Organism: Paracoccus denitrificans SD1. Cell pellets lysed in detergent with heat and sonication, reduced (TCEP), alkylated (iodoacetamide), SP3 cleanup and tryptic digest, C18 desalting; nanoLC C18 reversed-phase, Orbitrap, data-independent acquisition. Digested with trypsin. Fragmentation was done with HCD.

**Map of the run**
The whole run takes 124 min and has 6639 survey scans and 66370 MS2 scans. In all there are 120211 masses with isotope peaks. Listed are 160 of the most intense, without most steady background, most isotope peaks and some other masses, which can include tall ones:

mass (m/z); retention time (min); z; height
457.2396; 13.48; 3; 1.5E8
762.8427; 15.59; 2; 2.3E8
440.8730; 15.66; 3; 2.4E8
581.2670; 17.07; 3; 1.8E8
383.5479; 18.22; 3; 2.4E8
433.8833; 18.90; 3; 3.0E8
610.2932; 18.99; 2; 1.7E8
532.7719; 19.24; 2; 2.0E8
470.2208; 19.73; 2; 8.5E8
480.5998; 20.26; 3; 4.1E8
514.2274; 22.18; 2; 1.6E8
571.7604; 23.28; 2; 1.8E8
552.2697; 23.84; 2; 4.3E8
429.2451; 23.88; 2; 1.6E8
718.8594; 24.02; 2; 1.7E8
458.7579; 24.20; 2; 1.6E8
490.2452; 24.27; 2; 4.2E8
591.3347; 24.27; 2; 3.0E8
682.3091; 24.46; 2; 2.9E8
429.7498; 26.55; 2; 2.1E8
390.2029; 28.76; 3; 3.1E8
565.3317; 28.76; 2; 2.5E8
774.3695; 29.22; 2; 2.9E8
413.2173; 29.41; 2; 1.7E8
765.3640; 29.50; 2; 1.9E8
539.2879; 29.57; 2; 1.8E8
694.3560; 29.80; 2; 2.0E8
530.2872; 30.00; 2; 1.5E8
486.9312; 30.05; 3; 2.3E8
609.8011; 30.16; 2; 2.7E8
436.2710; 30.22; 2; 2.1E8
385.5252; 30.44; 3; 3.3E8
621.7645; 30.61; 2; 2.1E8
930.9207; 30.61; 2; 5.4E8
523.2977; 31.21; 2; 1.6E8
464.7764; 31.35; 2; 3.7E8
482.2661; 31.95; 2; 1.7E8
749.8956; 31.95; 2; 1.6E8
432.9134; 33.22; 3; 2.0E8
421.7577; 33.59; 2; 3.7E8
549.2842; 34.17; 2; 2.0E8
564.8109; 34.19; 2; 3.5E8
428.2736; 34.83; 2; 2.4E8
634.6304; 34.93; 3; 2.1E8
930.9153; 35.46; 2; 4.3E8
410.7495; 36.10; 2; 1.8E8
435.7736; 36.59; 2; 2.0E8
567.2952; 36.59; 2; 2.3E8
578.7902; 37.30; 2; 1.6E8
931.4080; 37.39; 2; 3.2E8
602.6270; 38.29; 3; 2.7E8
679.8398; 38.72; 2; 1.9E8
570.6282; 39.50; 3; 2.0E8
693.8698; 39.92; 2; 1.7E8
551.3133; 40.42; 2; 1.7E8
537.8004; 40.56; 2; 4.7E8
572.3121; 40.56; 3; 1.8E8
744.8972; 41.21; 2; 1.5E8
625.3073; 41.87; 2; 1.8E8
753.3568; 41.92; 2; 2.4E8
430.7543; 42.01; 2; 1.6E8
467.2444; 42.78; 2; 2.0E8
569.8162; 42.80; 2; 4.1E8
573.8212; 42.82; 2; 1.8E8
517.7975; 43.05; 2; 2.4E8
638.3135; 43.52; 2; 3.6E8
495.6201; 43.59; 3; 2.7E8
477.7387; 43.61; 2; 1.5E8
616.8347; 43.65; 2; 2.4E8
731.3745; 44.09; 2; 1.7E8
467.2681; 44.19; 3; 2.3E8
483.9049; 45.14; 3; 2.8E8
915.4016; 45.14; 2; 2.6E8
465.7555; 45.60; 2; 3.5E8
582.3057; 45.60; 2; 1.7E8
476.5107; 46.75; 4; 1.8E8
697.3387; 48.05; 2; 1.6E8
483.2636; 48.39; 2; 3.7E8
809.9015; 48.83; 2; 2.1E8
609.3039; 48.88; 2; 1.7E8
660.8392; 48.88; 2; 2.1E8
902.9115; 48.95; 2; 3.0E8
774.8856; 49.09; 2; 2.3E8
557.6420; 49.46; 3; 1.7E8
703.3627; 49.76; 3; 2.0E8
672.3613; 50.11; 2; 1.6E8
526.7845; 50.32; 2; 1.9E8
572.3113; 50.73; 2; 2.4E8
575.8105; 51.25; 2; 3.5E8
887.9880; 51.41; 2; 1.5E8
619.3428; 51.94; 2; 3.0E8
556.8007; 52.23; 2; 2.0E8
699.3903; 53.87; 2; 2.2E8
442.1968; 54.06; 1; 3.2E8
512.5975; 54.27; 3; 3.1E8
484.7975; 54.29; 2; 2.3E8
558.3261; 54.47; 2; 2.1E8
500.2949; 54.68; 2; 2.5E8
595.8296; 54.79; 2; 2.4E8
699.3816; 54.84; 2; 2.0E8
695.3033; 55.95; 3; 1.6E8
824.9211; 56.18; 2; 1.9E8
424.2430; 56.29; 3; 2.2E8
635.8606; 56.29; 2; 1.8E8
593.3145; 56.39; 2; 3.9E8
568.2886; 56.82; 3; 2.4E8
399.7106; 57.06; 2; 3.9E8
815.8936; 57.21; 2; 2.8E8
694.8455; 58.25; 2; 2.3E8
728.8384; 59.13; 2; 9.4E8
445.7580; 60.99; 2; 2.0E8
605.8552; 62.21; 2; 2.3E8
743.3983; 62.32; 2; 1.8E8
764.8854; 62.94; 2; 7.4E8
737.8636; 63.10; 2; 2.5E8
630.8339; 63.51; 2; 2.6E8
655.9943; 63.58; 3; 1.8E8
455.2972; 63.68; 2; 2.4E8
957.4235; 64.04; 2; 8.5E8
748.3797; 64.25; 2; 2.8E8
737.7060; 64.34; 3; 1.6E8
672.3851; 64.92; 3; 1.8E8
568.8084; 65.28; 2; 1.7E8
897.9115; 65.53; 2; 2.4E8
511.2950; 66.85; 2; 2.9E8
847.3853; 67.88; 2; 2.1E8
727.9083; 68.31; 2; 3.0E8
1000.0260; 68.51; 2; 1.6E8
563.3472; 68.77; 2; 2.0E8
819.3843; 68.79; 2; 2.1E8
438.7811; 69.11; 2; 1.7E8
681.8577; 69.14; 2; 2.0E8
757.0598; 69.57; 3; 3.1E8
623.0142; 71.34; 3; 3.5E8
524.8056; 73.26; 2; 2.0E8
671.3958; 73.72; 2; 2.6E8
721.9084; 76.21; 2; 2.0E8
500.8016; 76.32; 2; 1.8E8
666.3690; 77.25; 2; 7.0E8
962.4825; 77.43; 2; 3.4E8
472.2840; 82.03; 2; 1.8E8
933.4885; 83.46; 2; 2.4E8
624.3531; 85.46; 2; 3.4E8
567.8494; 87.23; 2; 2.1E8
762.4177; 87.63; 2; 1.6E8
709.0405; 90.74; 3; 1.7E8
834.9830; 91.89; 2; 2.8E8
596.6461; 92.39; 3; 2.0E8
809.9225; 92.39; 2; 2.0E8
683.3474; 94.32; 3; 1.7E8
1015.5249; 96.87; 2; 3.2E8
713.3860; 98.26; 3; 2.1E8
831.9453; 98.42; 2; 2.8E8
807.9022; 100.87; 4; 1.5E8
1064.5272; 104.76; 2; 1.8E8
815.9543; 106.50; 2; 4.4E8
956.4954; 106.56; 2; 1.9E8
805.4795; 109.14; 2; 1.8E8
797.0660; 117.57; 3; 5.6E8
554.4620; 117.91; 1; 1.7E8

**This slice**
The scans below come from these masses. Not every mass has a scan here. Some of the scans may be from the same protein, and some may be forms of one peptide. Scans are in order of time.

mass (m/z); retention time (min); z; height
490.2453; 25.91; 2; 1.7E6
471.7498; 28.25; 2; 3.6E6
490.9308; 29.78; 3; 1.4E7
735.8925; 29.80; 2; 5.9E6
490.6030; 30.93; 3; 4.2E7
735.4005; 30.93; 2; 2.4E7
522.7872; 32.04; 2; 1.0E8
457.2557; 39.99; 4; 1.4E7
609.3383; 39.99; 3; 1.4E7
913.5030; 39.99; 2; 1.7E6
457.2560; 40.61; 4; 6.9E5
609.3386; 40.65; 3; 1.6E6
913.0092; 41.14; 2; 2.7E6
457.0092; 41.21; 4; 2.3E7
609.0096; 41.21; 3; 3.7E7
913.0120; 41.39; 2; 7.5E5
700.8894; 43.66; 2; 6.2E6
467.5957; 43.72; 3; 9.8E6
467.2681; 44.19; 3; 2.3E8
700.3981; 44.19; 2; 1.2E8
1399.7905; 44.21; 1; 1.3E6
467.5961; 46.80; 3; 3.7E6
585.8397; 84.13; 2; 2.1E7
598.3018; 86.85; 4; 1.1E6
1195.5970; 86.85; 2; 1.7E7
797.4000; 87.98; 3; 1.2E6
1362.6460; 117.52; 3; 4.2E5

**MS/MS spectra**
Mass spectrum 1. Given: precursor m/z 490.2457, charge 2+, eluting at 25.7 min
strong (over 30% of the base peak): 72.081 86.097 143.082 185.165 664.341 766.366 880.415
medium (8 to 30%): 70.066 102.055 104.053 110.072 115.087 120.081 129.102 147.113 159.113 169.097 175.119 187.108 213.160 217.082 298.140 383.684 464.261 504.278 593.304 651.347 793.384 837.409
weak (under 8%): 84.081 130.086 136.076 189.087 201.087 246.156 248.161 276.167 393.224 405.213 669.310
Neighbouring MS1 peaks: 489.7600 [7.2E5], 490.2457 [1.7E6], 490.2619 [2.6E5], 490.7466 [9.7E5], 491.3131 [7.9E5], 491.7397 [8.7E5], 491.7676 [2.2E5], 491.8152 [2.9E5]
Suggested sequence: VSEAEAFAR
How sure: near certain
Also possible: none found
From: 3-hydroxy-D-aspartate aldolase (bhcC, A1B8Z1) (or a close relative)
Explained peaks:
ion	m/z
Imm-V	72.081
Imm-E	102.055
Imm-F	120.081
a2	159.113
b2-H2O	169.097
y1	175.119
b2	187.108
internal SE-CO	189.087
internal EA	201.087
internal SE	217.082
y2	246.156
b3-H2O	298.140
y3	393.224
y4	464.261
y5	593.304
y6	664.341
y7	793.384
y8	880.415

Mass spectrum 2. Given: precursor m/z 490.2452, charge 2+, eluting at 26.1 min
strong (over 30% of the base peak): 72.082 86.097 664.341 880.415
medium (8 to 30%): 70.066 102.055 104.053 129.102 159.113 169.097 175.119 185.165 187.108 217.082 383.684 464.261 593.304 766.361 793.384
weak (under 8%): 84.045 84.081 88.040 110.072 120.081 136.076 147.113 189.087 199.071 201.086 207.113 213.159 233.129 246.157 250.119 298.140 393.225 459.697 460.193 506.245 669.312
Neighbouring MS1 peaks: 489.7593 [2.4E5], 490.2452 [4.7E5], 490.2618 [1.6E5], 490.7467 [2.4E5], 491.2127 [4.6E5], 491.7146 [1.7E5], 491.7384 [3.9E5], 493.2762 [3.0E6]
The same precursor as scan 1 and at about the same time. Shared peaks include that scan's y1, y2, y3, y4, y5, y6, y7 and y8.
Suggested sequence: VSEAEAFAR
How sure: near certain
Also possible: none found
From: 3-hydroxy-D-aspartate aldolase (bhcC, A1B8Z1) (or a close relative)
Explained peaks:
ion	m/z
Imm-V	72.082
Imm-E-H2O	84.045
Imm-E	102.055
Imm-F	120.081
a2	159.113
b2-H2O	169.097
y1	175.119
b2	187.108
internal SE-CO	189.087
internal SE-H2O	199.071
internal EA	201.086
internal SE	217.082
y2	246.157
b3-H2O	298.140
y3	393.225
y4	464.261
y5	593.304
y6	664.341
y7	793.384
y8	880.415

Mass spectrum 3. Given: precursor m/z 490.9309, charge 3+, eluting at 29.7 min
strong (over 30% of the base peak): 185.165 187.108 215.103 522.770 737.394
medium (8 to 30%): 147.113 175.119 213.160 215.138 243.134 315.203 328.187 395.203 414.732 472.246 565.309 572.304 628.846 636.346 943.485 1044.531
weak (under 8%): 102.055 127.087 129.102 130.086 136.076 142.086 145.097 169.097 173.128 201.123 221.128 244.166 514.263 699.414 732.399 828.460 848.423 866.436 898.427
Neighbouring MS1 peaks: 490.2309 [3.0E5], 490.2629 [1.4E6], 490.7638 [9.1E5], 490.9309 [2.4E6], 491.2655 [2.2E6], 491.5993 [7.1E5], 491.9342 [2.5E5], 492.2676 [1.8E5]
Suggested sequence: DVLVTN(deam)EVREPAK
How sure: near certain
Also possible: none found
From: 3-hydroxy-D-aspartate aldolase (bhcC, A1B8Z1) (or a close relative)
Explained peaks:
ion	m/z
Imm-E	102.055
y1-H2O	129.102
y1-NH3	130.086
y1	147.113
internal PA	169.097
internal VL-CO	185.165
a2	187.108
y2-NH3	201.123
internal VL	213.160
b2	215.103
y3	315.203
b3	328.187
y7 2+	414.732
y8 2+	472.246
internal EVRE	514.263
y9 2+	522.770
y10 2+	572.304
y11 2+	628.846
y6	699.414
y7	828.460
y8	943.485
y9	1044.531

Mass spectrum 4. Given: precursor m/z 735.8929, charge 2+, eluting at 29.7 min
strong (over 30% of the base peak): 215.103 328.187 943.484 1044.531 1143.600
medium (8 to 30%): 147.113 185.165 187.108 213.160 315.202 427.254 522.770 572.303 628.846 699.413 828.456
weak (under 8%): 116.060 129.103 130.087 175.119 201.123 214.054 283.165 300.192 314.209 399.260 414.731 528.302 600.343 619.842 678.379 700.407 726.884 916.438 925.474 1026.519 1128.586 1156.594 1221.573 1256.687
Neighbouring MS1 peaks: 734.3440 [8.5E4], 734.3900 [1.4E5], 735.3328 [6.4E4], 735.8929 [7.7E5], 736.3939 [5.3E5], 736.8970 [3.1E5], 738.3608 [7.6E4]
Same neutral mass as scan 3, in a different charge state and at about the same time. Recurring here: scan 3's y6, y7, y7 2+, y8, y9, y9 2+, y10 2+ and y11 2+.
Suggested sequence: DVLVTN(deam)EVREPAK
How sure: near certain
Also possible: none found
From: 3-hydroxy-D-aspartate aldolase (bhcC, A1B8Z1) (or a close relative)
Explained peaks:
ion	m/z
y1-H2O	129.103
y1-NH3	130.087
y1	147.113
internal VL-CO	185.165
a2	187.108
y2-NH3	201.123
internal VL	213.160
b2	215.103
a3	300.192
internal LVT	314.209
y3	315.202
b3	328.187
a4	399.260
y7 2+	414.731
b4	427.254
y9 2+	522.770
b5	528.302
y10 2+	572.303
y5	600.343
y11-H2O 2+	619.842
y11 2+	628.846
y12 2+	678.379
y6	699.413
p-H2O 2+	726.884
y7	828.456
y8-H2O	925.474
y8	943.484
y9-H2O	1026.519
y9	1044.531
a10	1128.586
y10	1143.600
b10	1156.594
y11	1256.687

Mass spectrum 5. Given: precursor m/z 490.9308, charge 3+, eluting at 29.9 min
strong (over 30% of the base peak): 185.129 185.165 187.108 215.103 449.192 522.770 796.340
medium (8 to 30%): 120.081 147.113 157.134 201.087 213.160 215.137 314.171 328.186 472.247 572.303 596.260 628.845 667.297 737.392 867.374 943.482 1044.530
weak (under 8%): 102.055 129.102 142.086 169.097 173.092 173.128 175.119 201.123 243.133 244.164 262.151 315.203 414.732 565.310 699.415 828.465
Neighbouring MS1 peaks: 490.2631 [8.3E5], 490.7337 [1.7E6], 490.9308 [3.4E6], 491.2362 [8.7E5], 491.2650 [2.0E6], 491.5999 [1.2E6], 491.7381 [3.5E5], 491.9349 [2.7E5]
Same precursor as scan 3 and at about the same time. Recurring here: that scan's y7, y7 2+, y8, y8 2+, y9, y9 2+, y10 2+ and y11 2+.
Suggested sequence: DVLVTN(deam)EVREPAK
How sure: near certain
Also possible: none found
From: 3-hydroxy-D-aspartate aldolase (bhcC, A1B8Z1) (or a close relative)
Explained peaks:
ion	m/z
Imm-E	102.055
y1-H2O	129.102
y1	147.113
internal PA	169.097
internal VL-CO	185.165
a2	187.108
y2-NH3	201.123
internal VL	213.160
b2	215.103
y3	315.203
b3	328.186
y7 2+	414.732
y8 2+	472.247
y9 2+	522.770
y10 2+	572.303
y11 2+	628.845
y6	699.415
y7	828.465
y8	943.482
y9	1044.530

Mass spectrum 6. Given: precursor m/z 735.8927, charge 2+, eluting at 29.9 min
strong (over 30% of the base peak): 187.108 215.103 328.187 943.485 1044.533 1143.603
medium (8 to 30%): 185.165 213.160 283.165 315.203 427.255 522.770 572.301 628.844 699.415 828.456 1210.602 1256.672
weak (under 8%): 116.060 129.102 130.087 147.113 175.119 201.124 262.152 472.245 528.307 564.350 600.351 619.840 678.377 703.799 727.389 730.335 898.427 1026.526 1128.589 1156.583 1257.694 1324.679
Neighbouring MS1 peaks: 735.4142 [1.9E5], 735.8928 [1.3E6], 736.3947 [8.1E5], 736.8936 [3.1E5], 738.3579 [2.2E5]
The same neutral mass as scan 3, at another charge and at about the same time. The peaks in common include scan 3's y6, y7, y8, y8 2+, y9, y9 2+, y10 2+ and y11 2+.
Suggested sequence: DVLVTN(deam)EVREPAK
How sure: near certain
Also possible: none found
From: 3-hydroxy-D-aspartate aldolase (bhcC, A1B8Z1) (or a close relative)
Explained peaks:
ion	m/z
y1-H2O	129.102
y1-NH3	130.087
y1	147.113
internal VL-CO	185.165
a2	187.108
y2-NH3	201.124
internal VL	213.160
b2	215.103
y3	315.203
b3	328.187
b4	427.255
y8 2+	472.245
y9 2+	522.770
b5	528.307
y10 2+	572.301
y5	600.351
y11-H2O 2+	619.840
y11 2+	628.844
y12 2+	678.377
y6	699.415
y7	828.456
y8	943.485
y9-H2O	1026.526
y9	1044.533
a10	1128.589
y10	1143.603
b10	1156.583
b12	1324.679

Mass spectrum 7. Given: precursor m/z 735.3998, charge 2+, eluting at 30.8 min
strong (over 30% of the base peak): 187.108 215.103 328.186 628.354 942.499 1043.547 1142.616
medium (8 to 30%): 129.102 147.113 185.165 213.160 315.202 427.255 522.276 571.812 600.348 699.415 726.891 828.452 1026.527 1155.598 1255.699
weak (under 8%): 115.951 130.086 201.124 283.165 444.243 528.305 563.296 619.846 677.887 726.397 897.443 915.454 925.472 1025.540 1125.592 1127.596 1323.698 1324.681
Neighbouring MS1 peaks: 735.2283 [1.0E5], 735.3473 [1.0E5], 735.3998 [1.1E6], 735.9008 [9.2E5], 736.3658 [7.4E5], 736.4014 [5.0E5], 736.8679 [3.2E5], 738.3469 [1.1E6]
Against scan 5, the neutral mass is about 0.99 Da lighter. Shared peaks include scan 5's b2, b3, y1, y3, y6 and y7. Moved by the same mass, divided by the ion's charge: that scan's y8 to 942.499, y9 to 1043.547, y9 2+ to 522.276, y10 2+ to 571.812, y11 2+ to 628.354.
Suggested sequence: DVLVTNEVREPAK
How sure: near certain
Also possible: none found
From: 3-hydroxy-D-aspartate aldolase (bhcC, A1B8Z1) (or a close relative)
Explained peaks:
ion	m/z
y1-H2O	129.102
y1-NH3	130.086
y1	147.113
internal VL-CO	185.165
a2	187.108
y2-NH3	201.124
internal VL	213.160
b2	215.103
y3	315.202
b3	328.186
b4	427.255
y4	444.243
y9 2+	522.276
b5	528.305
y10-NH3 2+	563.296
y10 2+	571.812
y5	600.348
y11-NH3 2+	619.846
y11 2+	628.354
y12 2+	677.887
y6	699.415
p-H2O 2+	726.397
p-NH3 2+	726.891
y7	828.452
y8-NH3	925.472
y8	942.499
y9-H2O	1025.540
y9-NH3	1026.527
y9	1043.547
y10-NH3	1125.592
y10	1142.616
b10	1155.598
y11	1255.699
b12	1323.698

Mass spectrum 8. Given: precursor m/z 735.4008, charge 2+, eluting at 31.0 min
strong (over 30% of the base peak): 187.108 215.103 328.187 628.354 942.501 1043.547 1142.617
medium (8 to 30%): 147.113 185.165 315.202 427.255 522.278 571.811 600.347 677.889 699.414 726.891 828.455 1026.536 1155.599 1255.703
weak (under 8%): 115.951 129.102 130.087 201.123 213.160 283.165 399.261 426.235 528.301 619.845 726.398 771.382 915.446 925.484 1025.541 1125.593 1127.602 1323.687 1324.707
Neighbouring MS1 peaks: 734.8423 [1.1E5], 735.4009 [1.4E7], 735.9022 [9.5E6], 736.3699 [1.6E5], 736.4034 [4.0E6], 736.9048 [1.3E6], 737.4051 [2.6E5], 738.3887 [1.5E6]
Same precursor as scan 7 and at about the same time. Recurring here: that scan's y8, y9, y9 2+, y10, y10 2+, y11, y11 2+ and y12 2+.
Suggested sequence: DVLVTNEVREPAK
How sure: near certain
Also possible: none found
From: 3-hydroxy-D-aspartate aldolase (bhcC, A1B8Z1) (or a close relative)
Explained peaks:
ion	m/z
y1-H2O	129.102
y1-NH3	130.087
y1	147.113
internal VL-CO	185.165
a2	187.108
y2-NH3	201.123
internal VL	213.160
b2	215.103
y3	315.202
b3	328.187
a4	399.261
y4-H2O	426.235
b4	427.255
y9 2+	522.278
b5	528.301
y10 2+	571.811
y5	600.347
y11-NH3 2+	619.845
y11 2+	628.354
y12 2+	677.889
y6	699.414
p-H2O 2+	726.398
p-NH3 2+	726.891
b7	771.382
y7	828.455
y8	942.501
y9-H2O	1025.541
y9	1043.547
y10-NH3	1125.593
a10	1127.602
y10	1142.617
b10	1155.599
y11	1255.703
b12	1323.687

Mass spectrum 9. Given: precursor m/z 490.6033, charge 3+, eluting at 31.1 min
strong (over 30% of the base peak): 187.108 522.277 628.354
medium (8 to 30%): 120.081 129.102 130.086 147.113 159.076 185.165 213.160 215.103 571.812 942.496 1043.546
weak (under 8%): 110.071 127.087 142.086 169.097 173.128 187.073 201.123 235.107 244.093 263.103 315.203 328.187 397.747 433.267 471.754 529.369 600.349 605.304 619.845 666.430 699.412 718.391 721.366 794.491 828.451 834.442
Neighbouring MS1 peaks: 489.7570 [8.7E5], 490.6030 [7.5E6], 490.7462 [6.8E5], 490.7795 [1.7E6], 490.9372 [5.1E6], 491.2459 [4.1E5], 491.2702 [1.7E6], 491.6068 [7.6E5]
The same neutral mass as scan 8, in a different charge state and at about the same time. Recurring here: that scan's y5, y6, y7, y8, y9, y9 2+, y10 2+ and y11 2+.
Suggested sequence: DVLVTNEVREPAK
How sure: near certain
Also possible: none found
From: 3-hydroxy-D-aspartate aldolase (bhcC, A1B8Z1) (or a close relative)
Explained peaks:
ion	m/z
y1-H2O	129.102
y1-NH3	130.086
y1	147.113
internal PA	169.097
internal VL-CO	185.165
a2	187.108
y2-NH3	201.123
internal VL	213.160
b2	215.103
internal NE	244.093
y3	315.203
b3	328.187
y8 2+	471.754
y9 2+	522.277
y10 2+	571.812
y5	600.349
y11-NH3 2+	619.845
y11 2+	628.354
y6	699.412
y7	828.451
y8	942.496
y9	1043.546

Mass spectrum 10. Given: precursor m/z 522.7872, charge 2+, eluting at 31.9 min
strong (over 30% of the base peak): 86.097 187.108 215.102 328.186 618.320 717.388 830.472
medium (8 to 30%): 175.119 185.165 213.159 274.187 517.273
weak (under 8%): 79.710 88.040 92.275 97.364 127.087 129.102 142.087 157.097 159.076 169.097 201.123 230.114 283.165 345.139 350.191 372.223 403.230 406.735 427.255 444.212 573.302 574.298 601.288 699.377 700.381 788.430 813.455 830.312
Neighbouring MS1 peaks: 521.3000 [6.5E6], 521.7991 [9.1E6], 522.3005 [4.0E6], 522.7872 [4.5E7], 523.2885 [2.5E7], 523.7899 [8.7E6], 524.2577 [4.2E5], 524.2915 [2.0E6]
Relative to scan 7, this peptide measures about 425.23 Da lighter. The peaks in common include scan 7's b2, b3 and b4. Moved by the same mass: scan 7's y5 to 175.119 (y1 here), y6 to 274.187 (y2 here), y7 to 403.230 (y3 here), y8 to 517.273 (y4 here), y9 to 618.320 (y5 here).
Suggested sequence: DVLVTNEVR
How sure: near certain
Also possible: none found
From: 3-hydroxy-D-aspartate aldolase (bhcC, A1B8Z1) (or a close relative)
Explained peaks:
ion	m/z
Imm-L/I	86.097
a1	88.040
y1	175.119
internal VL-CO	185.165
a2	187.108
internal VT	201.123
internal VL	213.159
b2	215.102
y2	274.187
b3	328.186
internal TNE	345.139
y6-H2O 2+	350.191
y3	403.230
y7-H2O 2+	406.735
b4	427.255
internal VTNE	444.212
y4	517.273
y5-NH3	601.288
y5	618.320
y6-H2O	699.377
y6	717.388
y7	830.472

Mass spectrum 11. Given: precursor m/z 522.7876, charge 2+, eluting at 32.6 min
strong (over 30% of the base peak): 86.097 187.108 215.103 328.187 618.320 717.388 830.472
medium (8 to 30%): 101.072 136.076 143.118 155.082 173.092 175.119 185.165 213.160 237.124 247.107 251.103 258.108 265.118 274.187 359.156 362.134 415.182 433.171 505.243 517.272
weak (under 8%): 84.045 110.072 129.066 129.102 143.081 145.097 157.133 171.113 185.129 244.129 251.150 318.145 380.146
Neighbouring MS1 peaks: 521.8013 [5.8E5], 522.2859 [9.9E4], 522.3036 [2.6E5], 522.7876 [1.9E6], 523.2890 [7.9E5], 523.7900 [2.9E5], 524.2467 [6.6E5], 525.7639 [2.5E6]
The same precursor as scan 10. The peaks in common include that scan's b2, b3, y1, y2, y4, y5, y6 and y7.
Suggested sequence: DVLVTNEVR
How sure: near certain
Also possible: none found
From: 3-hydroxy-D-aspartate aldolase (bhcC, A1B8Z1) (or a close relative)
Explained peaks:
ion	m/z
Imm-E-H2O	84.045
Imm-L/I	86.097
y1	175.119
internal VL-CO	185.165
a2	187.108
internal VL	213.160
b2	215.103
y2	274.187
b3	328.187
y4	517.272
y5	618.320
y6	717.388
y7	830.472

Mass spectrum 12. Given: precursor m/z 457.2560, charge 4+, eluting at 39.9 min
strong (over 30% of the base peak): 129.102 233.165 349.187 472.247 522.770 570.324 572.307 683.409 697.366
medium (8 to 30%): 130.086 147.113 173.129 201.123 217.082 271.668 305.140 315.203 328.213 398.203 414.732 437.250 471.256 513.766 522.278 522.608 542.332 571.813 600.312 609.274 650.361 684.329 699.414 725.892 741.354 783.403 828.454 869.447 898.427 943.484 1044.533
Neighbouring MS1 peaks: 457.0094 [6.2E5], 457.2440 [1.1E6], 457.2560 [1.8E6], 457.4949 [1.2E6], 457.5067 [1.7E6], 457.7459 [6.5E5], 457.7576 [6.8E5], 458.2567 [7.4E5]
Compared with scan 4, this peptide measures about 355.22 Da heavier. Shared peaks include scan 4's y3, y6, y7, y7 2+, y8, y9, y9 2+ and y10 2+. Moved by the same mass: scan 4's b2 to 570.324 (b6 here), b3 to 683.409 (b7 here).
Suggested sequence: GGIKDVLVTN(deam)EVREPAK
How sure: near certain
Also possible: none found
From: 3-hydroxy-D-aspartate aldolase (bhcC, A1B8Z1) (or a close relative)
Explained peaks:
ion	m/z
y1-H2O	129.102
y1-NH3	130.086
y1	147.113
y2-NH3	201.123
internal TN(deam)	217.082
y3	315.203
y7 2+	414.732
b5	471.256
y8 2+	472.247
y9-H2O 2+	513.766
y9 2+	522.770
a6	542.332
b6	570.324
y10 2+	572.307
b7	683.409
y6	699.414
y7	828.454
y8	943.484
y9	1044.533

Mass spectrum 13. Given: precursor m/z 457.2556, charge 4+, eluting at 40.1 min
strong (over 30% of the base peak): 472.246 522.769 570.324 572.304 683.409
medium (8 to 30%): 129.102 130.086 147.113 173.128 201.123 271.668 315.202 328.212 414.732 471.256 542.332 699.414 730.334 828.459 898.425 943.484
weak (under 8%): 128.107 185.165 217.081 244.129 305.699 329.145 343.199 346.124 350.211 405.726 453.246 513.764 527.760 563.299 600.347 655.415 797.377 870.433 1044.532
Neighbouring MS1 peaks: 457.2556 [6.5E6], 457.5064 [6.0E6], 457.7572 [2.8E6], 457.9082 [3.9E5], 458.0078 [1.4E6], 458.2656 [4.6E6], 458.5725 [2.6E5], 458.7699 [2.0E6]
The same precursor as scan 12 and at about the same time. The peaks in common include that scan's y6, y7, y7 2+, y8, y8 2+, y9, y9 2+ and y10 2+.
Suggested sequence: GGIKDVLVTN(deam)EVREPAK
How sure: near certain
Also possible: none found
From: 3-hydroxy-D-aspartate aldolase (bhcC, A1B8Z1) (or a close relative)
Explained peaks:
ion	m/z
y1-H2O	129.102
y1-NH3	130.086
y1	147.113
y2-NH3	201.123
internal TN(deam)	217.081
internal KD	244.129
y3	315.202
internal KDV	343.199
internal TN(deam)E	346.124
y6 2+	350.211
y7-H2O 2+	405.726
y7 2+	414.732
b5-H2O	453.246
b5	471.256
y8 2+	472.246
y9-H2O 2+	513.764
y9 2+	522.769
a6	542.332
y10-H2O 2+	563.299
b6	570.324
y10 2+	572.304
y5	600.347
a7	655.415
b7	683.409
y6	699.414
y7	828.459
y8	943.484
y9	1044.532

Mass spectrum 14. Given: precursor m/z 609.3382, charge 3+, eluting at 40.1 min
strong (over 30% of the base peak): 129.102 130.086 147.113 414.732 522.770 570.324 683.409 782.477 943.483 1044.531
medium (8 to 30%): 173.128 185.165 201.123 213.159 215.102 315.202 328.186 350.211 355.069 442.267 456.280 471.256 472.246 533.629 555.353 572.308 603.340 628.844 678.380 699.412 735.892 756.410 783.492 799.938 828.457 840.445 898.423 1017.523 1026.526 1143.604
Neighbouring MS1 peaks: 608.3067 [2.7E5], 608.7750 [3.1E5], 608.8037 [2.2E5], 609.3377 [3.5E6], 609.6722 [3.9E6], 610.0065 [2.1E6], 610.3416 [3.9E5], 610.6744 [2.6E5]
Same neutral mass as scan 13, in a different charge state and at about the same time. The peaks in common include that scan's y6 2+, y7, y7 2+, y8, y8 2+, y9, y9 2+ and y10 2+.
Suggested sequence: GGIKDVLVTN(deam)EVREPAK
How sure: near certain
Also possible: none found
From: 3-hydroxy-D-aspartate aldolase (bhcC, A1B8Z1) (or a close relative)
Explained peaks:
ion	m/z
y1-H2O	129.102
y1-NH3	130.086
y1	147.113
internal VL-CO	185.165
y2-NH3	201.123
internal VL	213.159
internal DV	215.102
y3	315.202
internal DVL	328.186
y6 2+	350.211
y7 2+	414.732
b9 2+	442.267
internal IKDV	456.280
b5	471.256
y8 2+	472.246
y9 2+	522.770
y14 3+	533.629
b6	570.324
y10 2+	572.308
p-H2O 3+	603.340
y11 2+	628.844
y12 2+	678.380
b7	683.409
y6	699.412
y13 2+	735.892
b14 2+	756.410
b8	782.477
y14 2+	799.938
y7	828.457
b16 2+	840.445
y8	943.483
y9-H2O	1026.526
y9	1044.531
y10	1143.604

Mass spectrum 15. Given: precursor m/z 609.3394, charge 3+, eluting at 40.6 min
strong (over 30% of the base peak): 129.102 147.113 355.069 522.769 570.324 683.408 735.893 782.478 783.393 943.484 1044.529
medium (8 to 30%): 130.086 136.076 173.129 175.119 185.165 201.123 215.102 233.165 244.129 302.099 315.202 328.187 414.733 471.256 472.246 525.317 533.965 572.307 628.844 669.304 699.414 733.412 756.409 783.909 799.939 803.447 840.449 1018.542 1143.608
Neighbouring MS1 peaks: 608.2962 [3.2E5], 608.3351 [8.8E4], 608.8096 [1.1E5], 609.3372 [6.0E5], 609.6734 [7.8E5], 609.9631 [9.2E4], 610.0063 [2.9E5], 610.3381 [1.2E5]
The same neutral mass as scan 12, at another charge. Recurring here: that scan's y3, y6, y7 2+, y8, y8 2+, y9, y9 2+ and y10 2+.
Suggested sequence: GGIKDVLVTN(deam)EVREPAK
How sure: near certain
Also possible: none found
From: 3-hydroxy-D-aspartate aldolase (bhcC, A1B8Z1) (or a close relative)
Explained peaks:
ion	m/z
y1-H2O	129.102
y1-NH3	130.086
y1	147.113
y2-NH3	201.123
internal DV	215.102
internal KD	244.129
y3	315.202
internal DVL	328.187
y7 2+	414.733
b5	471.256
y8 2+	472.246
y9 2+	522.769
b6	570.324
y10 2+	572.307
y11 2+	628.844
b7	683.408
y6	699.414
y13 2+	735.893
b14 2+	756.409
b8	782.478
y14 2+	799.939
b16 2+	840.449
y8	943.484
y9	1044.529
y10	1143.608

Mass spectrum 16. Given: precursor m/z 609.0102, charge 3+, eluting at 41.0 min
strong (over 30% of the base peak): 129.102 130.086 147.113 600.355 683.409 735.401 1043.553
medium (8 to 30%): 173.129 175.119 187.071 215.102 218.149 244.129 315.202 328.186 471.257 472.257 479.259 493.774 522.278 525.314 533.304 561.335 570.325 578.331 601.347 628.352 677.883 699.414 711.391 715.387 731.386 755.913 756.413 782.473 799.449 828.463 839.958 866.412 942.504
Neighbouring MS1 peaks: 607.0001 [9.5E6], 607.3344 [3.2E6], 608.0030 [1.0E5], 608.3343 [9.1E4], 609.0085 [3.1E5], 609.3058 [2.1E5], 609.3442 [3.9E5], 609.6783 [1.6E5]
Against scan 14, this peptide measures about 0.98 Da lighter. Shared peaks include scan 14's b5, b6, b7, b8, y1, y3, y6 and y7. Moved by the same mass, divided by the ion's charge: scan 14's b14 2+ to 755.913, b16 2+ to 839.958, y8 to 942.504, y9 to 1043.553, y9 2+ to 522.278.
Suggested sequence: GGIKDVLVTNEVREPAK
How sure: near certain
Also possible: none found
From: 3-hydroxy-D-aspartate aldolase (bhcC, A1B8Z1) (or a close relative)
Explained peaks:
ion	m/z
y1-H2O	129.102
y1-NH3	130.086
y1	147.113
internal DV	215.102
y2	218.149
internal KD	244.129
y3	315.202
internal DVL	328.186
b5	471.257
y9 2+	522.278
y14 3+	533.304
b6	570.325
y11 2+	628.352
y12 2+	677.883
b7	683.409
y6	699.414
y13 2+	735.401
b14 2+	755.913
b14 2+ isotope	756.413
b8	782.473
y14 2+	799.449
y7	828.463
b16 2+	839.958
y8	942.504
y9	1043.553

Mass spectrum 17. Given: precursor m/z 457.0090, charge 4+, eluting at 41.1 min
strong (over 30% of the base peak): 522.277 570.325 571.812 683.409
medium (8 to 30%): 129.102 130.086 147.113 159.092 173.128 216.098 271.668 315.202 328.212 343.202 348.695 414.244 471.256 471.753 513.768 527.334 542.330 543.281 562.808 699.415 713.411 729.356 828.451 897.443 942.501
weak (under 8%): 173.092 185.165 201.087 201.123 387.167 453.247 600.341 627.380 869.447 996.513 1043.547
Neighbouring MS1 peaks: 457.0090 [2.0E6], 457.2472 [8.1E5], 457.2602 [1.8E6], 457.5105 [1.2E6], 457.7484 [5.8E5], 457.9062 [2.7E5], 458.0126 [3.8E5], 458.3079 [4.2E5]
The same neutral mass as scan 16, at another charge and at about the same time. Shared peaks include that scan's b7, y1, y3, y6, y7, y8, y9 and y9 2+.
Suggested sequence: GGIKDVLVTNEVREPAK
How sure: near certain
Also possible: none found
From: 3-hydroxy-D-aspartate aldolase (bhcC, A1B8Z1) (or a close relative)
Explained peaks:
ion	m/z
y1-H2O	129.102
y1-NH3	130.086
y1	147.113
y2-NH3	201.123
internal TN	216.098
y3	315.202
b5-H2O	453.247
b5	471.256
y8 2+	471.753
y9-NH3 2+	513.768
y9 2+	522.277
a6	542.330
y10-H2O 2+	562.808
b6	570.325
y10 2+	571.812
y5	600.341
b7	683.409
y6	699.415
y7	828.451
y8	942.501
y9	1043.547

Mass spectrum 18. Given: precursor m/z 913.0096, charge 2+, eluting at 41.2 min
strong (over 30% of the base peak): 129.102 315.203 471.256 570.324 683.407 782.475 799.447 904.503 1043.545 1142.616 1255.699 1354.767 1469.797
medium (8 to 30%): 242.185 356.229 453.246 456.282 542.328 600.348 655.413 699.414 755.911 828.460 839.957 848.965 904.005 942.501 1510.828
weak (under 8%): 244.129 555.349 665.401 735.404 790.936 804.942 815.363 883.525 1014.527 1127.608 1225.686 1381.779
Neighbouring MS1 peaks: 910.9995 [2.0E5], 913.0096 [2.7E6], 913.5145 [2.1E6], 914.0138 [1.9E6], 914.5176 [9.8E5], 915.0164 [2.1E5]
The same neutral mass as scan 17, at another charge and at about the same time. The peaks in common include scan 17's b6, b7, y3, y5, y6, y7, y8 and y9.
Suggested sequence: GGIKDVLVTNEVREPAK
How sure: near certain
Also possible: none found
From: 3-hydroxy-D-aspartate aldolase (bhcC, A1B8Z1) (or a close relative)
Explained peaks:
ion	m/z
y1-H2O	129.102
internal IK	242.185
internal KD	244.129
y3	315.203
b4	356.229
b5-H2O	453.246
internal IKDV	456.282
b5	471.256
a6	542.328
b6	570.324
y5	600.348
a7	655.413
b7-H2O	665.401
b7	683.407
y6	699.414
y13 2+	735.404
b14 2+	755.911
b8	782.475
y14-NH3 2+	790.936
y14 2+	799.447
y7	828.460
b16 2+	839.957
b9	883.525
p-H2O 2+	904.005
p-NH3 2+	904.503
y8	942.501
y9	1043.545
y10	1142.616
b12	1225.686
y11	1255.699
y12	1354.767
b13	1381.779
y13	1469.797
b14	1510.828

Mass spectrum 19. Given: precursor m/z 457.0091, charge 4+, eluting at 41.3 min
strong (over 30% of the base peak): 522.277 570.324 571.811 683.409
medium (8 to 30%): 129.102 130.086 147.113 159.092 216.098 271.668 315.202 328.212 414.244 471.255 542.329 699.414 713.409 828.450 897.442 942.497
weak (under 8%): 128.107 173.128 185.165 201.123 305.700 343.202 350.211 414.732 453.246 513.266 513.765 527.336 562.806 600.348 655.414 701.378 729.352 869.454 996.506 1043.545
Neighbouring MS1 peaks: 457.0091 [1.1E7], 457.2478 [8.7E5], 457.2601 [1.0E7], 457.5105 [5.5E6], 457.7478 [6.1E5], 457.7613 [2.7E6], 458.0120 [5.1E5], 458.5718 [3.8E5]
Same precursor as scan 17 and at about the same time. Shared peaks include that scan's y3, y5, y6, y7, y8, y9, y9 2+ and y10 2+.
Suggested sequence: GGIKDVLVTNEVREPAK
How sure: near certain
Also possible: none found
From: 3-hydroxy-D-aspartate aldolase (bhcC, A1B8Z1) (or a close relative)
Explained peaks:
ion	m/z
y1-H2O	129.102
y1-NH3	130.086
y1	147.113
y2-NH3	201.123
internal TN	216.098
y3	315.202
y6 2+	350.211
y7 2+	414.732
b5-H2O	453.246
b5	471.255
y9-NH3 2+	513.765
y9 2+	522.277
a6	542.329
y10-H2O 2+	562.806
b6	570.324
y10 2+	571.811
y5	600.348
a7	655.414
b7	683.409
y6	699.414
y7	828.450
y8	942.497
y9	1043.545

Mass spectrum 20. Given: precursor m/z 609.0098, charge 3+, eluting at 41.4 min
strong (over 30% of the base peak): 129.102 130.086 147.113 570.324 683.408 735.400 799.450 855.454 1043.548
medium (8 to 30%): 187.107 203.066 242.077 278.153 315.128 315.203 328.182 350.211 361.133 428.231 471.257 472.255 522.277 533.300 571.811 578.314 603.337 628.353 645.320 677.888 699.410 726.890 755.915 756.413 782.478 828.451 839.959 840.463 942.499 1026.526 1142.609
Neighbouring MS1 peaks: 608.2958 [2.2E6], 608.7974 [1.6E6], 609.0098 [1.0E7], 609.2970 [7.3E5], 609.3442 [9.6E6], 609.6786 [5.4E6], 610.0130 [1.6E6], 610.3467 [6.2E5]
The same neutral mass as scan 19, in a different charge state and at about the same time. The peaks in common include that scan's y3, y6, y6 2+, y7, y8, y9, y9 2+ and y10 2+.
Suggested sequence: GGIKDVLVTNEVREPAK
How sure: near certain
Also possible: none found
From: 3-hydroxy-D-aspartate aldolase (bhcC, A1B8Z1) (or a close relative)
Explained peaks:
ion	m/z
y1-H2O	129.102
y1-NH3	130.086
y1	147.113
y3	315.203
y6 2+	350.211
b5	471.257
y9 2+	522.277
y14 3+	533.300
b6	570.324
y10 2+	571.811
p-NH3 3+	603.337
y11 2+	628.353
y12 2+	677.888
b7	683.408
y6	699.410
y13-NH3 2+	726.890
y13 2+	735.400
b14 2+	755.915
b14 2+ isotope	756.413
b8	782.478
y14 2+	799.450
y7	828.451
b16 2+	839.959
b16 2+ isotope	840.463
y8	942.499
y9-NH3	1026.526
y9	1043.548
y10	1142.609

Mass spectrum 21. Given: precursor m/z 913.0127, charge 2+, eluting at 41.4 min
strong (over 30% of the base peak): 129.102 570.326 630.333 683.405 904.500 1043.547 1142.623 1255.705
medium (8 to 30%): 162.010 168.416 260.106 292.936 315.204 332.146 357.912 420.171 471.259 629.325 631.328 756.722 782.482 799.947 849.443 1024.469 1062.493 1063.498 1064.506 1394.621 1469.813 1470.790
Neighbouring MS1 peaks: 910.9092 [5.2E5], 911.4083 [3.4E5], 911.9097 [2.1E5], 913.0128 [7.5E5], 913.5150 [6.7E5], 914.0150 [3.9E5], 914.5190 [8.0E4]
The same neutral mass as scan 16, in a different charge state and at about the same time. The peaks in common include that scan's b5, b6, b7, b8, y3 and y9.
Suggested sequence: GGIKDVLVTNEVREPAK
How sure: very likely
Also possible: none found
From: 3-hydroxy-D-aspartate aldolase (bhcC, A1B8Z1) (or a close relative)
Explained peaks:
ion	m/z
y1-H2O	129.102
y3	315.204
b5	471.259
b6	570.326
b7	683.405
b8	782.482
p-NH3 2+	904.500
y9	1043.547
y10	1142.623
y11	1255.705
y13	1469.813

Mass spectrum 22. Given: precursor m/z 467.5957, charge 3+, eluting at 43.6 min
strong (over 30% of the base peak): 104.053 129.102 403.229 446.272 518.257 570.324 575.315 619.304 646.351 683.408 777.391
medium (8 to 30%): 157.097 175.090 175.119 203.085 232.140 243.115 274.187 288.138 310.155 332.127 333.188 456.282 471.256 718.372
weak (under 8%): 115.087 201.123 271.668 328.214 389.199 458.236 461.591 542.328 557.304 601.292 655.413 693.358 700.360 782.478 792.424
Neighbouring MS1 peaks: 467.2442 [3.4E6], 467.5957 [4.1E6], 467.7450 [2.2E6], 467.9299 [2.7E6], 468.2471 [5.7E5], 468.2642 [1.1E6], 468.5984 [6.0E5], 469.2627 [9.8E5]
Against scan 14, this peptide measures about 425.23 Da lighter. Shared peaks include that scan's b5, b6, b7 and b8. Moved by the same mass, divided by the ion's charge: that scan's y6 to 274.187 (y2 here), y7 to 403.229 (y3 here), y8 to 518.257 (y4 here), y9 to 619.304 (y5 here), y9 2+ to 310.155 (y5 2+ here).
Suggested sequence: GGIKDVLVTN(deam)EVR
How sure: near certain
Also possible: none found
From: 3-hydroxy-D-aspartate aldolase (bhcC, A1B8Z1) (or a close relative)
Explained peaks:
ion	m/z
y1	175.119
y2	274.187
y5 2+	310.155
y3	403.229
internal IKDV	456.282
p-H2O 3+	461.591
b5	471.256
y4	518.257
a6	542.328
b6	570.324
y5-H2O	601.292
y5	619.304
a7	655.413
b7	683.408
y6-H2O	700.360
y6	718.372
b8	782.478

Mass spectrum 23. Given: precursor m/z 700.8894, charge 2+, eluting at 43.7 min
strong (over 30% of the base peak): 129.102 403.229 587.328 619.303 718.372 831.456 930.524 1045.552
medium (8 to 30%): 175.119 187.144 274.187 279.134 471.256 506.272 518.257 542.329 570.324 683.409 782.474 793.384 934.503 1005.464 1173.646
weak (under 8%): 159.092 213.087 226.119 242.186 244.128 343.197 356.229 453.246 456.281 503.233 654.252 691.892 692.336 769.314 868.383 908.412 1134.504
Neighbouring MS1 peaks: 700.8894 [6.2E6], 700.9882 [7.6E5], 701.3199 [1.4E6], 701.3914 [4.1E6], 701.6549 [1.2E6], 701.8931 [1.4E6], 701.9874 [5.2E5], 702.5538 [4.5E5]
Same neutral mass as scan 22, in a different charge state and at about the same time. Recurring here: scan 22's b7, b8, y1, y2, y3, y4, y5 and y6.
Suggested sequence: GGIKDVLVTN(deam)EVR
How sure: near certain
Also possible: none found
From: 3-hydroxy-D-aspartate aldolase (bhcC, A1B8Z1) (or a close relative)
Explained peaks:
ion	m/z
y1	175.119
internal IK	242.186
internal KD	244.128
y2	274.187
internal KDV	343.197
b4	356.229
y3	403.229
b5-H2O	453.246
internal IKDV	456.281
b5	471.256
y4	518.257
a6	542.329
b6	570.324
y10 2+	587.328
y5	619.303
b7	683.409
y6	718.372
b8	782.474
y7	831.456
y8	930.524
y9	1045.552
y10	1173.646

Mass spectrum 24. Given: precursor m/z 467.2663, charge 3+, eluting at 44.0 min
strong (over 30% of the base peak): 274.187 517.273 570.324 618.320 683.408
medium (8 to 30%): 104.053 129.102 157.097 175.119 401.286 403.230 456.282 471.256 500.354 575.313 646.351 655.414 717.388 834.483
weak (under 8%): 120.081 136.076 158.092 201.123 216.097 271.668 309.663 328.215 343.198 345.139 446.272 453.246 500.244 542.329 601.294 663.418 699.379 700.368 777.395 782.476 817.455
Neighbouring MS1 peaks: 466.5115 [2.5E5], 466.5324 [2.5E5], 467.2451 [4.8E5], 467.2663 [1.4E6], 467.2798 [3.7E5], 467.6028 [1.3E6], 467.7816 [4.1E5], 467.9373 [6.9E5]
Relative to scan 23, this peptide measures about 0.99 Da lighter. Recurring here: scan 23's b5, b6, b7, b8, y1, y2 and y3. Shifted by that mass: scan 23's y4 to 517.273, y5 to 618.320, y6 to 717.388.
Suggested sequence: GGIKDVLVTNEVR
How sure: near certain
Also possible: none found
From: 3-hydroxy-D-aspartate aldolase (bhcC, A1B8Z1) (or a close relative)
Explained peaks:
ion	m/z
y1-NH3	158.092
y1	175.119
internal VT	201.123
internal TN	216.097
y2	274.187
y5 2+	309.663
internal KDV	343.198
internal TNE	345.139
y3	403.230
b5-H2O	453.246
internal IKDV	456.282
b5	471.256
y4-NH3	500.244
y4	517.273
a6	542.329
b6	570.324
y5-NH3	601.294
y5	618.320
a7	655.414
b7	683.408
y6-H2O	699.379
y6-NH3	700.368
y6	717.388
b8	782.476
Likely also present: GVMAELTGR, 2+, precursor 467.24. Ions: b2 157.097, y4 446.272, y5 575.313, y6 646.351, y7 777.395

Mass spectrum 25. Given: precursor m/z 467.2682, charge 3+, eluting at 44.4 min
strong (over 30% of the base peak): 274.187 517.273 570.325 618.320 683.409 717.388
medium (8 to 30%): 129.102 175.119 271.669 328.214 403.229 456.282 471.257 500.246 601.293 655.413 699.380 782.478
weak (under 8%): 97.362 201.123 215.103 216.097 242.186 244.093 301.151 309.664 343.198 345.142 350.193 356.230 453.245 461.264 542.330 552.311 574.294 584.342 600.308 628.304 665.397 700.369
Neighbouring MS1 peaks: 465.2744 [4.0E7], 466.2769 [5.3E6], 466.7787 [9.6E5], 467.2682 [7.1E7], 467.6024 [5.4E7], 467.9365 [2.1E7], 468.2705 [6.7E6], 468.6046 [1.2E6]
Same precursor as scan 24 and at about the same time. Shared peaks include that scan's b8, y1, y2, y3, y4, y5, y5 2+ and y6.
Suggested sequence: GGIKDVLVTNEVR
How sure: near certain
Also possible: none found
From: 3-hydroxy-D-aspartate aldolase (bhcC, A1B8Z1) (or a close relative)
Explained peaks:
ion	m/z
y1	175.119
internal VT	201.123
internal DV	215.103
internal TN	216.097
internal IK	242.186
internal NE	244.093
y2	274.187
y5-NH3 2+	301.151
y5 2+	309.664
internal KDV	343.198
internal TNE	345.142
y6-H2O 2+	350.193
b4	356.230
y3	403.229
b5-H2O	453.245
internal IKDV	456.282
p-H2O 3+	461.264
b5	471.257
y4-NH3	500.246
y4	517.273
a6	542.330
b6-H2O	552.311
b6	570.325
y5-H2O	600.308
y5-NH3	601.293
y5	618.320
a7	655.413
b7-H2O	665.397
b7	683.409
y6-H2O	699.380
y6-NH3	700.369
y6	717.388
b8	782.478

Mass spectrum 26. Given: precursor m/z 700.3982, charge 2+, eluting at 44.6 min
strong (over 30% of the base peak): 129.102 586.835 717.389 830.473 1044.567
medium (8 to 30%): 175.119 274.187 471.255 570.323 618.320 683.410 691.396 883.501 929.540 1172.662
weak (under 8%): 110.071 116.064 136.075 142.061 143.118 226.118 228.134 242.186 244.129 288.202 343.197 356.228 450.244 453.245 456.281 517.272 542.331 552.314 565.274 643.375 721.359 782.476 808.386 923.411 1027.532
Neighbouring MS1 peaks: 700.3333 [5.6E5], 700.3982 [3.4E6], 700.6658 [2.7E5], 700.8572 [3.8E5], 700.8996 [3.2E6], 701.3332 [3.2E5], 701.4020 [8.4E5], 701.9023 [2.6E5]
Same neutral mass as scan 25, at another charge and at about the same time. Shared peaks include that scan's b6, b7, b8, y1, y2, y4, y5 and y6.
Suggested sequence: GGIKDVLVTNEVR
How sure: near certain
Also possible: none found
From: 3-hydroxy-D-aspartate aldolase (bhcC, A1B8Z1) (or a close relative)
Explained peaks:
ion	m/z
y1	175.119
b3	228.134
internal IK	242.186
internal KD	244.129
y2	274.187
internal KDV	343.197
b4	356.228
b5-H2O	453.245
internal IKDV	456.281
b5	471.255
y4	517.272
a6	542.331
b6-H2O	552.314
b6	570.323
y10 2+	586.835
y5	618.320
y11 2+	643.375
b7	683.410
p-H2O 2+	691.396
y6	717.389
b8	782.476
y7	830.473
y8	929.540
y9-NH3	1027.532
y9	1044.567
y10	1172.662

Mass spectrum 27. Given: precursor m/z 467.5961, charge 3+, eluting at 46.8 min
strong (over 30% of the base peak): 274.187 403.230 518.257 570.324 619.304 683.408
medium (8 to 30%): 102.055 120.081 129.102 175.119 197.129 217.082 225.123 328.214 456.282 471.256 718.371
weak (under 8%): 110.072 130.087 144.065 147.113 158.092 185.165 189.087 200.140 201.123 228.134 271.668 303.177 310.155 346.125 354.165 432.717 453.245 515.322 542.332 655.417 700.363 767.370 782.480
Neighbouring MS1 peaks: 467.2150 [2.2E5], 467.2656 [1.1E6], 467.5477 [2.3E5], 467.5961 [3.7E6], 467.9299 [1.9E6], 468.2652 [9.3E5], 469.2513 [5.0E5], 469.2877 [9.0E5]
The same precursor as scan 22, but 3 min later. Shared peaks include scan 22's b8, y1, y2, y3, y4, y5, y5 2+ and y6.
Suggested sequence: GGIKDVLVTN(deam)EVR
How sure: near certain
Also possible: none found
From: 3-hydroxy-D-aspartate aldolase (bhcC, A1B8Z1) (or a close relative)
Explained peaks:
ion	m/z
Imm-E	102.055
y1-NH3	158.092
y1	175.119
internal TN(deam)-CO	189.087
a3	200.140
internal VT	201.123
internal TN(deam)	217.082
b3	228.134
y2	274.187
y5 2+	310.155
internal TN(deam)E	346.125
y3	403.230
b5-H2O	453.245
internal IKDV	456.282
b5	471.256
y4	518.257
a6	542.332
b6	570.324
y5	619.304
a7	655.417
b7	683.408
y6-H2O	700.363
y6	718.371
b8	782.480

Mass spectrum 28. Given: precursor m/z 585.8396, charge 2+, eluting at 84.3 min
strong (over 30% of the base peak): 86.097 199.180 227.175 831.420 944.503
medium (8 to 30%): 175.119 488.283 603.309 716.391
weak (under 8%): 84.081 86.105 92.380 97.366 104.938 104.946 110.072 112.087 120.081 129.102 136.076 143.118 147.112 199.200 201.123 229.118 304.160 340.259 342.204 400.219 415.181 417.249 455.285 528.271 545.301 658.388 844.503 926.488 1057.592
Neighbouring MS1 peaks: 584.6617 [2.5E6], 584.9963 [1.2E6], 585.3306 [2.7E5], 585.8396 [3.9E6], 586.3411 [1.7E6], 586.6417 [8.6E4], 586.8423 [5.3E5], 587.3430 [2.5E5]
Suggested sequence: LILDLDALER
How sure: near certain
Also possible: none found
From: 3-hydroxy-D-aspartate aldolase (bhcC, A1B8Z1) (or a close relative)
Explained peaks:
ion	m/z
Imm-L/I	86.097
Imm-R-NH3	112.087
y1	175.119
a2	199.180
internal LD-CO	201.123
b2	227.175
internal LD	229.118
y2	304.160
b3	340.259
internal ILD	342.204
y3-NH3	400.219
internal DLDA	415.181
y3	417.249
b4	455.285
y4	488.283
y5	603.309
y6	716.391
y7	831.420
y8-H2O	926.488
y8	944.503
y9	1057.592

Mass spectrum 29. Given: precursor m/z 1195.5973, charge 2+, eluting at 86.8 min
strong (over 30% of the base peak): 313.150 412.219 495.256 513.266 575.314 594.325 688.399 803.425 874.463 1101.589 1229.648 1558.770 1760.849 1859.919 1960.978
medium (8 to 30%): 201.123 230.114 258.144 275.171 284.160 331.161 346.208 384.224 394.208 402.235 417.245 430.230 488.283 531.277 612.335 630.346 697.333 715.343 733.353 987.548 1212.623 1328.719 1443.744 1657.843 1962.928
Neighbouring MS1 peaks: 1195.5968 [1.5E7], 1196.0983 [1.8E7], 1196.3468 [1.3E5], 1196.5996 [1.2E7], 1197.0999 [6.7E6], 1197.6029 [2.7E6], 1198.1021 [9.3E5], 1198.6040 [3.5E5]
Suggested sequence: TGATVTVCVDDVQNIADLSAAAQK
How sure: very likely
Also possible: none found
From: 3-hydroxy-D-aspartate aldolase (bhcC, A1B8Z1) (or a close relative)
Explained peaks:
ion	m/z
internal TV	201.123
b3	230.114
y2-NH3	258.144
y2	275.171
b4-H2O	313.150
b4	331.161
y3	346.208
a5	402.235
b5-H2O	412.219
y4	417.245
b5	430.230
y5	488.283
b6-H2O	513.266
b6	531.277
y6	575.314
b7-H2O	612.335
b7	630.346
y7	688.399
b8-H2O	715.343
b8	733.353
y8	803.425
y9	874.463
y10	987.548
y11	1101.589
y12-NH3	1212.623
y12	1229.648
y13	1328.719
y14	1443.744
y15	1558.770
y16	1657.843
y17	1760.849
y18	1859.919
y19	1960.978

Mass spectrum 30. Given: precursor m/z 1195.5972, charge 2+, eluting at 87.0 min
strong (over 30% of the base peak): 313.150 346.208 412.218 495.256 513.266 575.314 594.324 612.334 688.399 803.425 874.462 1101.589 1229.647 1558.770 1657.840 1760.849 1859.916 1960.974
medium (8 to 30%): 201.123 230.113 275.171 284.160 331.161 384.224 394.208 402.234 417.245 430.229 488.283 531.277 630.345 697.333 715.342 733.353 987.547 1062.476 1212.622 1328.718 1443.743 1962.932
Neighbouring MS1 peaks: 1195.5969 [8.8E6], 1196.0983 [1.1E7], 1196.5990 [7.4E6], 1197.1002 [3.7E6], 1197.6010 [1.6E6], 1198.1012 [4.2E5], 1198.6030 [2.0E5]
The same precursor as scan 29 and at about the same time. Shared peaks include scan 29's y12, y13, y14, y15, y16, y17, y18 and y19.
Suggested sequence: TGATVTVCVDDVQNIADLSAAAQK
How sure: very likely
Also possible: none found
From: 3-hydroxy-D-aspartate aldolase (bhcC, A1B8Z1) (or a close relative)
Explained peaks:
ion	m/z
internal TV	201.123
b3	230.113
y2	275.171
b4-H2O	313.150
b4	331.161
y3	346.208
a5	402.234
b5-H2O	412.218
y4	417.245
b5	430.229
y5	488.283
b6-H2O	513.266
b6	531.277
y6	575.314
b7-H2O	612.334
b7	630.345
y7	688.399
b8-H2O	715.342
b8	733.353
y8	803.425
y9	874.462
y10	987.547
b11	1062.476
y11	1101.589
y12-NH3	1212.622
y12	1229.647
y13	1328.718
y14	1443.743
y15	1558.770
y16	1657.840
y17	1760.849
y18	1859.916
y19	1960.974

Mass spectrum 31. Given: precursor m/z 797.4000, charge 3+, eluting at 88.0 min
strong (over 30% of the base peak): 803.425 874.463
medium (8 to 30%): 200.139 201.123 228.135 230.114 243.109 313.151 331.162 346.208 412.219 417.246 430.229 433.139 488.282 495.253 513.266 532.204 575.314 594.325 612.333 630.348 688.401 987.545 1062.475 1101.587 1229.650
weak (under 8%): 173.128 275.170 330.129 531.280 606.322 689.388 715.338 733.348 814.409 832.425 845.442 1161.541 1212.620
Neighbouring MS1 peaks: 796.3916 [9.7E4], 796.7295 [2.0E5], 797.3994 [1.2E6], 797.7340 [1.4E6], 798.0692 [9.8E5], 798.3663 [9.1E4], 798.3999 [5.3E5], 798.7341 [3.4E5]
Same neutral mass as scan 30, at another charge. Shared peaks include that scan's y5, y6, y7, y8, y9, y10, y11 and y12.
Suggested sequence: TGATVTVCVDDVQNIADLSAAAQK
How sure: very likely
Also possible: none found
From: 3-hydroxy-D-aspartate aldolase (bhcC, A1B8Z1) (or a close relative)
Explained peaks:
ion	m/z
internal TV-CO	173.128
internal VQ-CO	200.139
internal TV	201.123
internal VQ	228.135
b3	230.114
internal QN	243.109
y2	275.170
b4-H2O	313.151
internal VDD	330.129
b4	331.162
y3	346.208
b5-H2O	412.219
y4	417.246
b5	430.229
internal CVDD	433.139
y5	488.282
b6-H2O	513.266
b6	531.280
y6	575.314
y12-H2O 2+	606.322
b7-H2O	612.333
b7	630.348
y7	688.401
b8-H2O	715.338
b8	733.348
y8	803.425
b9-H2O	814.409
b9	832.425
y9	874.463
y10	987.545
b11	1062.475
y11	1101.587
b12	1161.541
y12-NH3	1212.620
y12	1229.650

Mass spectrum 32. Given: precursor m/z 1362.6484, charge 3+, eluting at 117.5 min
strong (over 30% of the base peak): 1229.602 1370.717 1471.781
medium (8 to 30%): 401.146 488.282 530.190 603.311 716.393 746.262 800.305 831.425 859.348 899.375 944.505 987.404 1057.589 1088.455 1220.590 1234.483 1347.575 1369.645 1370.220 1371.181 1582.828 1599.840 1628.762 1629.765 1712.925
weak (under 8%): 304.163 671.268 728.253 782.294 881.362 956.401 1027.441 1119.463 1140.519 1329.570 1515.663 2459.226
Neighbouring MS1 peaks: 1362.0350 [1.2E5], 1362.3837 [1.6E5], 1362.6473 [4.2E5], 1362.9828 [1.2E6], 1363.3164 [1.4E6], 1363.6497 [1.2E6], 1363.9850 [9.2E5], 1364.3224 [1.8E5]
Relative to scan 28, this peptide measures about 2915.26 Da heavier. The peaks in common include that scan's y2, y4, y5, y6, y7, y8 and y9.
Suggested sequence: TDFSGYEVGYDIPALPGMDESEIQTPCLILDLDALER
How sure: very likely
Also possible: none found
From: 3-hydroxy-D-aspartate aldolase (bhcC, A1B8Z1) (or a close relative)
Explained peaks:
ion	m/z
y2	304.163
internal PGMD	401.146
y4	488.282
internal PGMDE	530.190
y5	603.311
b6	671.268
y6	716.393
b7-H2O	782.294
b7	800.305
y7	831.425
b8-H2O	881.362
b8	899.375
y8	944.505
b9	956.401
y9	1057.589
b10	1119.463
y22-H2O 2+	1220.590
y22 2+	1229.602
b11	1234.483
b12-H2O	1329.570
b12	1347.575
y13	1471.781
b14	1515.663
y14-NH3	1582.828
y14	1599.840
b15	1628.762
b15 isotope	1629.765
y15	1712.925

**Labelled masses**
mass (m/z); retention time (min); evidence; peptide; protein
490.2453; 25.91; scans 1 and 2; VSEAEAFAR; bhcC (or a close relative)
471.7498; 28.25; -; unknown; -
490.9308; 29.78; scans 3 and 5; DVLVTN(deam)EVREPAK; bhcC (or a close relative)
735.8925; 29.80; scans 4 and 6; DVLVTN(deam)EVREPAK; bhcC (or a close relative)
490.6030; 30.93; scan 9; DVLVTNEVREPAK; bhcC (or a close relative)
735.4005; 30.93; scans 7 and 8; DVLVTNEVREPAK; bhcC (or a close relative)
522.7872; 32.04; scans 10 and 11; DVLVTNEVR; bhcC (or a close relative)
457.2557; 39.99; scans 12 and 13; GGIKDVLVTN(deam)EVREPAK; bhcC (or a close relative)
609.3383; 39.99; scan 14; GGIKDVLVTN(deam)EVREPAK; bhcC (or a close relative)
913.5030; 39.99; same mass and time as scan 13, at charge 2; GGIKDVLVTN(deam)EVREPAK; bhcC (or a close relative)
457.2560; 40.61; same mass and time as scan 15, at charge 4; GGIKDVLVTN(deam)EVREPAK; bhcC (or a close relative)
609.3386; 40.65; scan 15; GGIKDVLVTN(deam)EVREPAK; bhcC (or a close relative)
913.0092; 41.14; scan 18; GGIKDVLVTNEVREPAK; bhcC (or a close relative)
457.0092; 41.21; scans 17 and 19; GGIKDVLVTNEVREPAK; bhcC (or a close relative)
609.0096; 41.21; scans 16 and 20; GGIKDVLVTNEVREPAK; bhcC (or a close relative)
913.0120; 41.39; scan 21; GGIKDVLVTNEVREPAK; bhcC (or a close relative)
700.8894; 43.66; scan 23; GGIKDVLVTN(deam)EVR; bhcC (or a close relative)
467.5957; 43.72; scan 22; GGIKDVLVTN(deam)EVR; bhcC (or a close relative)
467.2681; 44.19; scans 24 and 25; GGIKDVLVTNEVR; bhcC (or a close relative)
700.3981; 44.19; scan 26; GGIKDVLVTNEVR; bhcC (or a close relative)
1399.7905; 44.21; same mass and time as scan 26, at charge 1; GGIKDVLVTNEVR; bhcC (or a close relative)
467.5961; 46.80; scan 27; GGIKDVLVTN(deam)EVR; bhcC (or a close relative)
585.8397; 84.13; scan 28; LILDLDALER; bhcC (or a close relative)
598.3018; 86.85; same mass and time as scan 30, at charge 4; TGATVTVCVDDVQNIADLSAAAQK; bhcC (or a close relative)
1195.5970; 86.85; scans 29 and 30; TGATVTVCVDDVQNIADLSAAAQK; bhcC (or a close relative)
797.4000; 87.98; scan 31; TGATVTVCVDDVQNIADLSAAAQK; bhcC (or a close relative)
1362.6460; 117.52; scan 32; TDFSGYEVGYDIPALPGMDESEIQTPCLILDLDALER; bhcC (or a close relative)

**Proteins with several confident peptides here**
- Scans 1, 2, 3, 4, 5, 6, 7, 8, 9, 10, 11, 12, 13, 14, 15, 16, 17, 18, 19, 20, 21, 22, 23, 24, 25, 26, 27, 28, 29, 30, 31 and 32: 8 peptides of 3-hydroxy-D-aspartate aldolase (bhcC, A1B8Z1). These scans cover residues 5-41, 87-112 and 122-145 of its 387 residues. Each could also come from a close relative.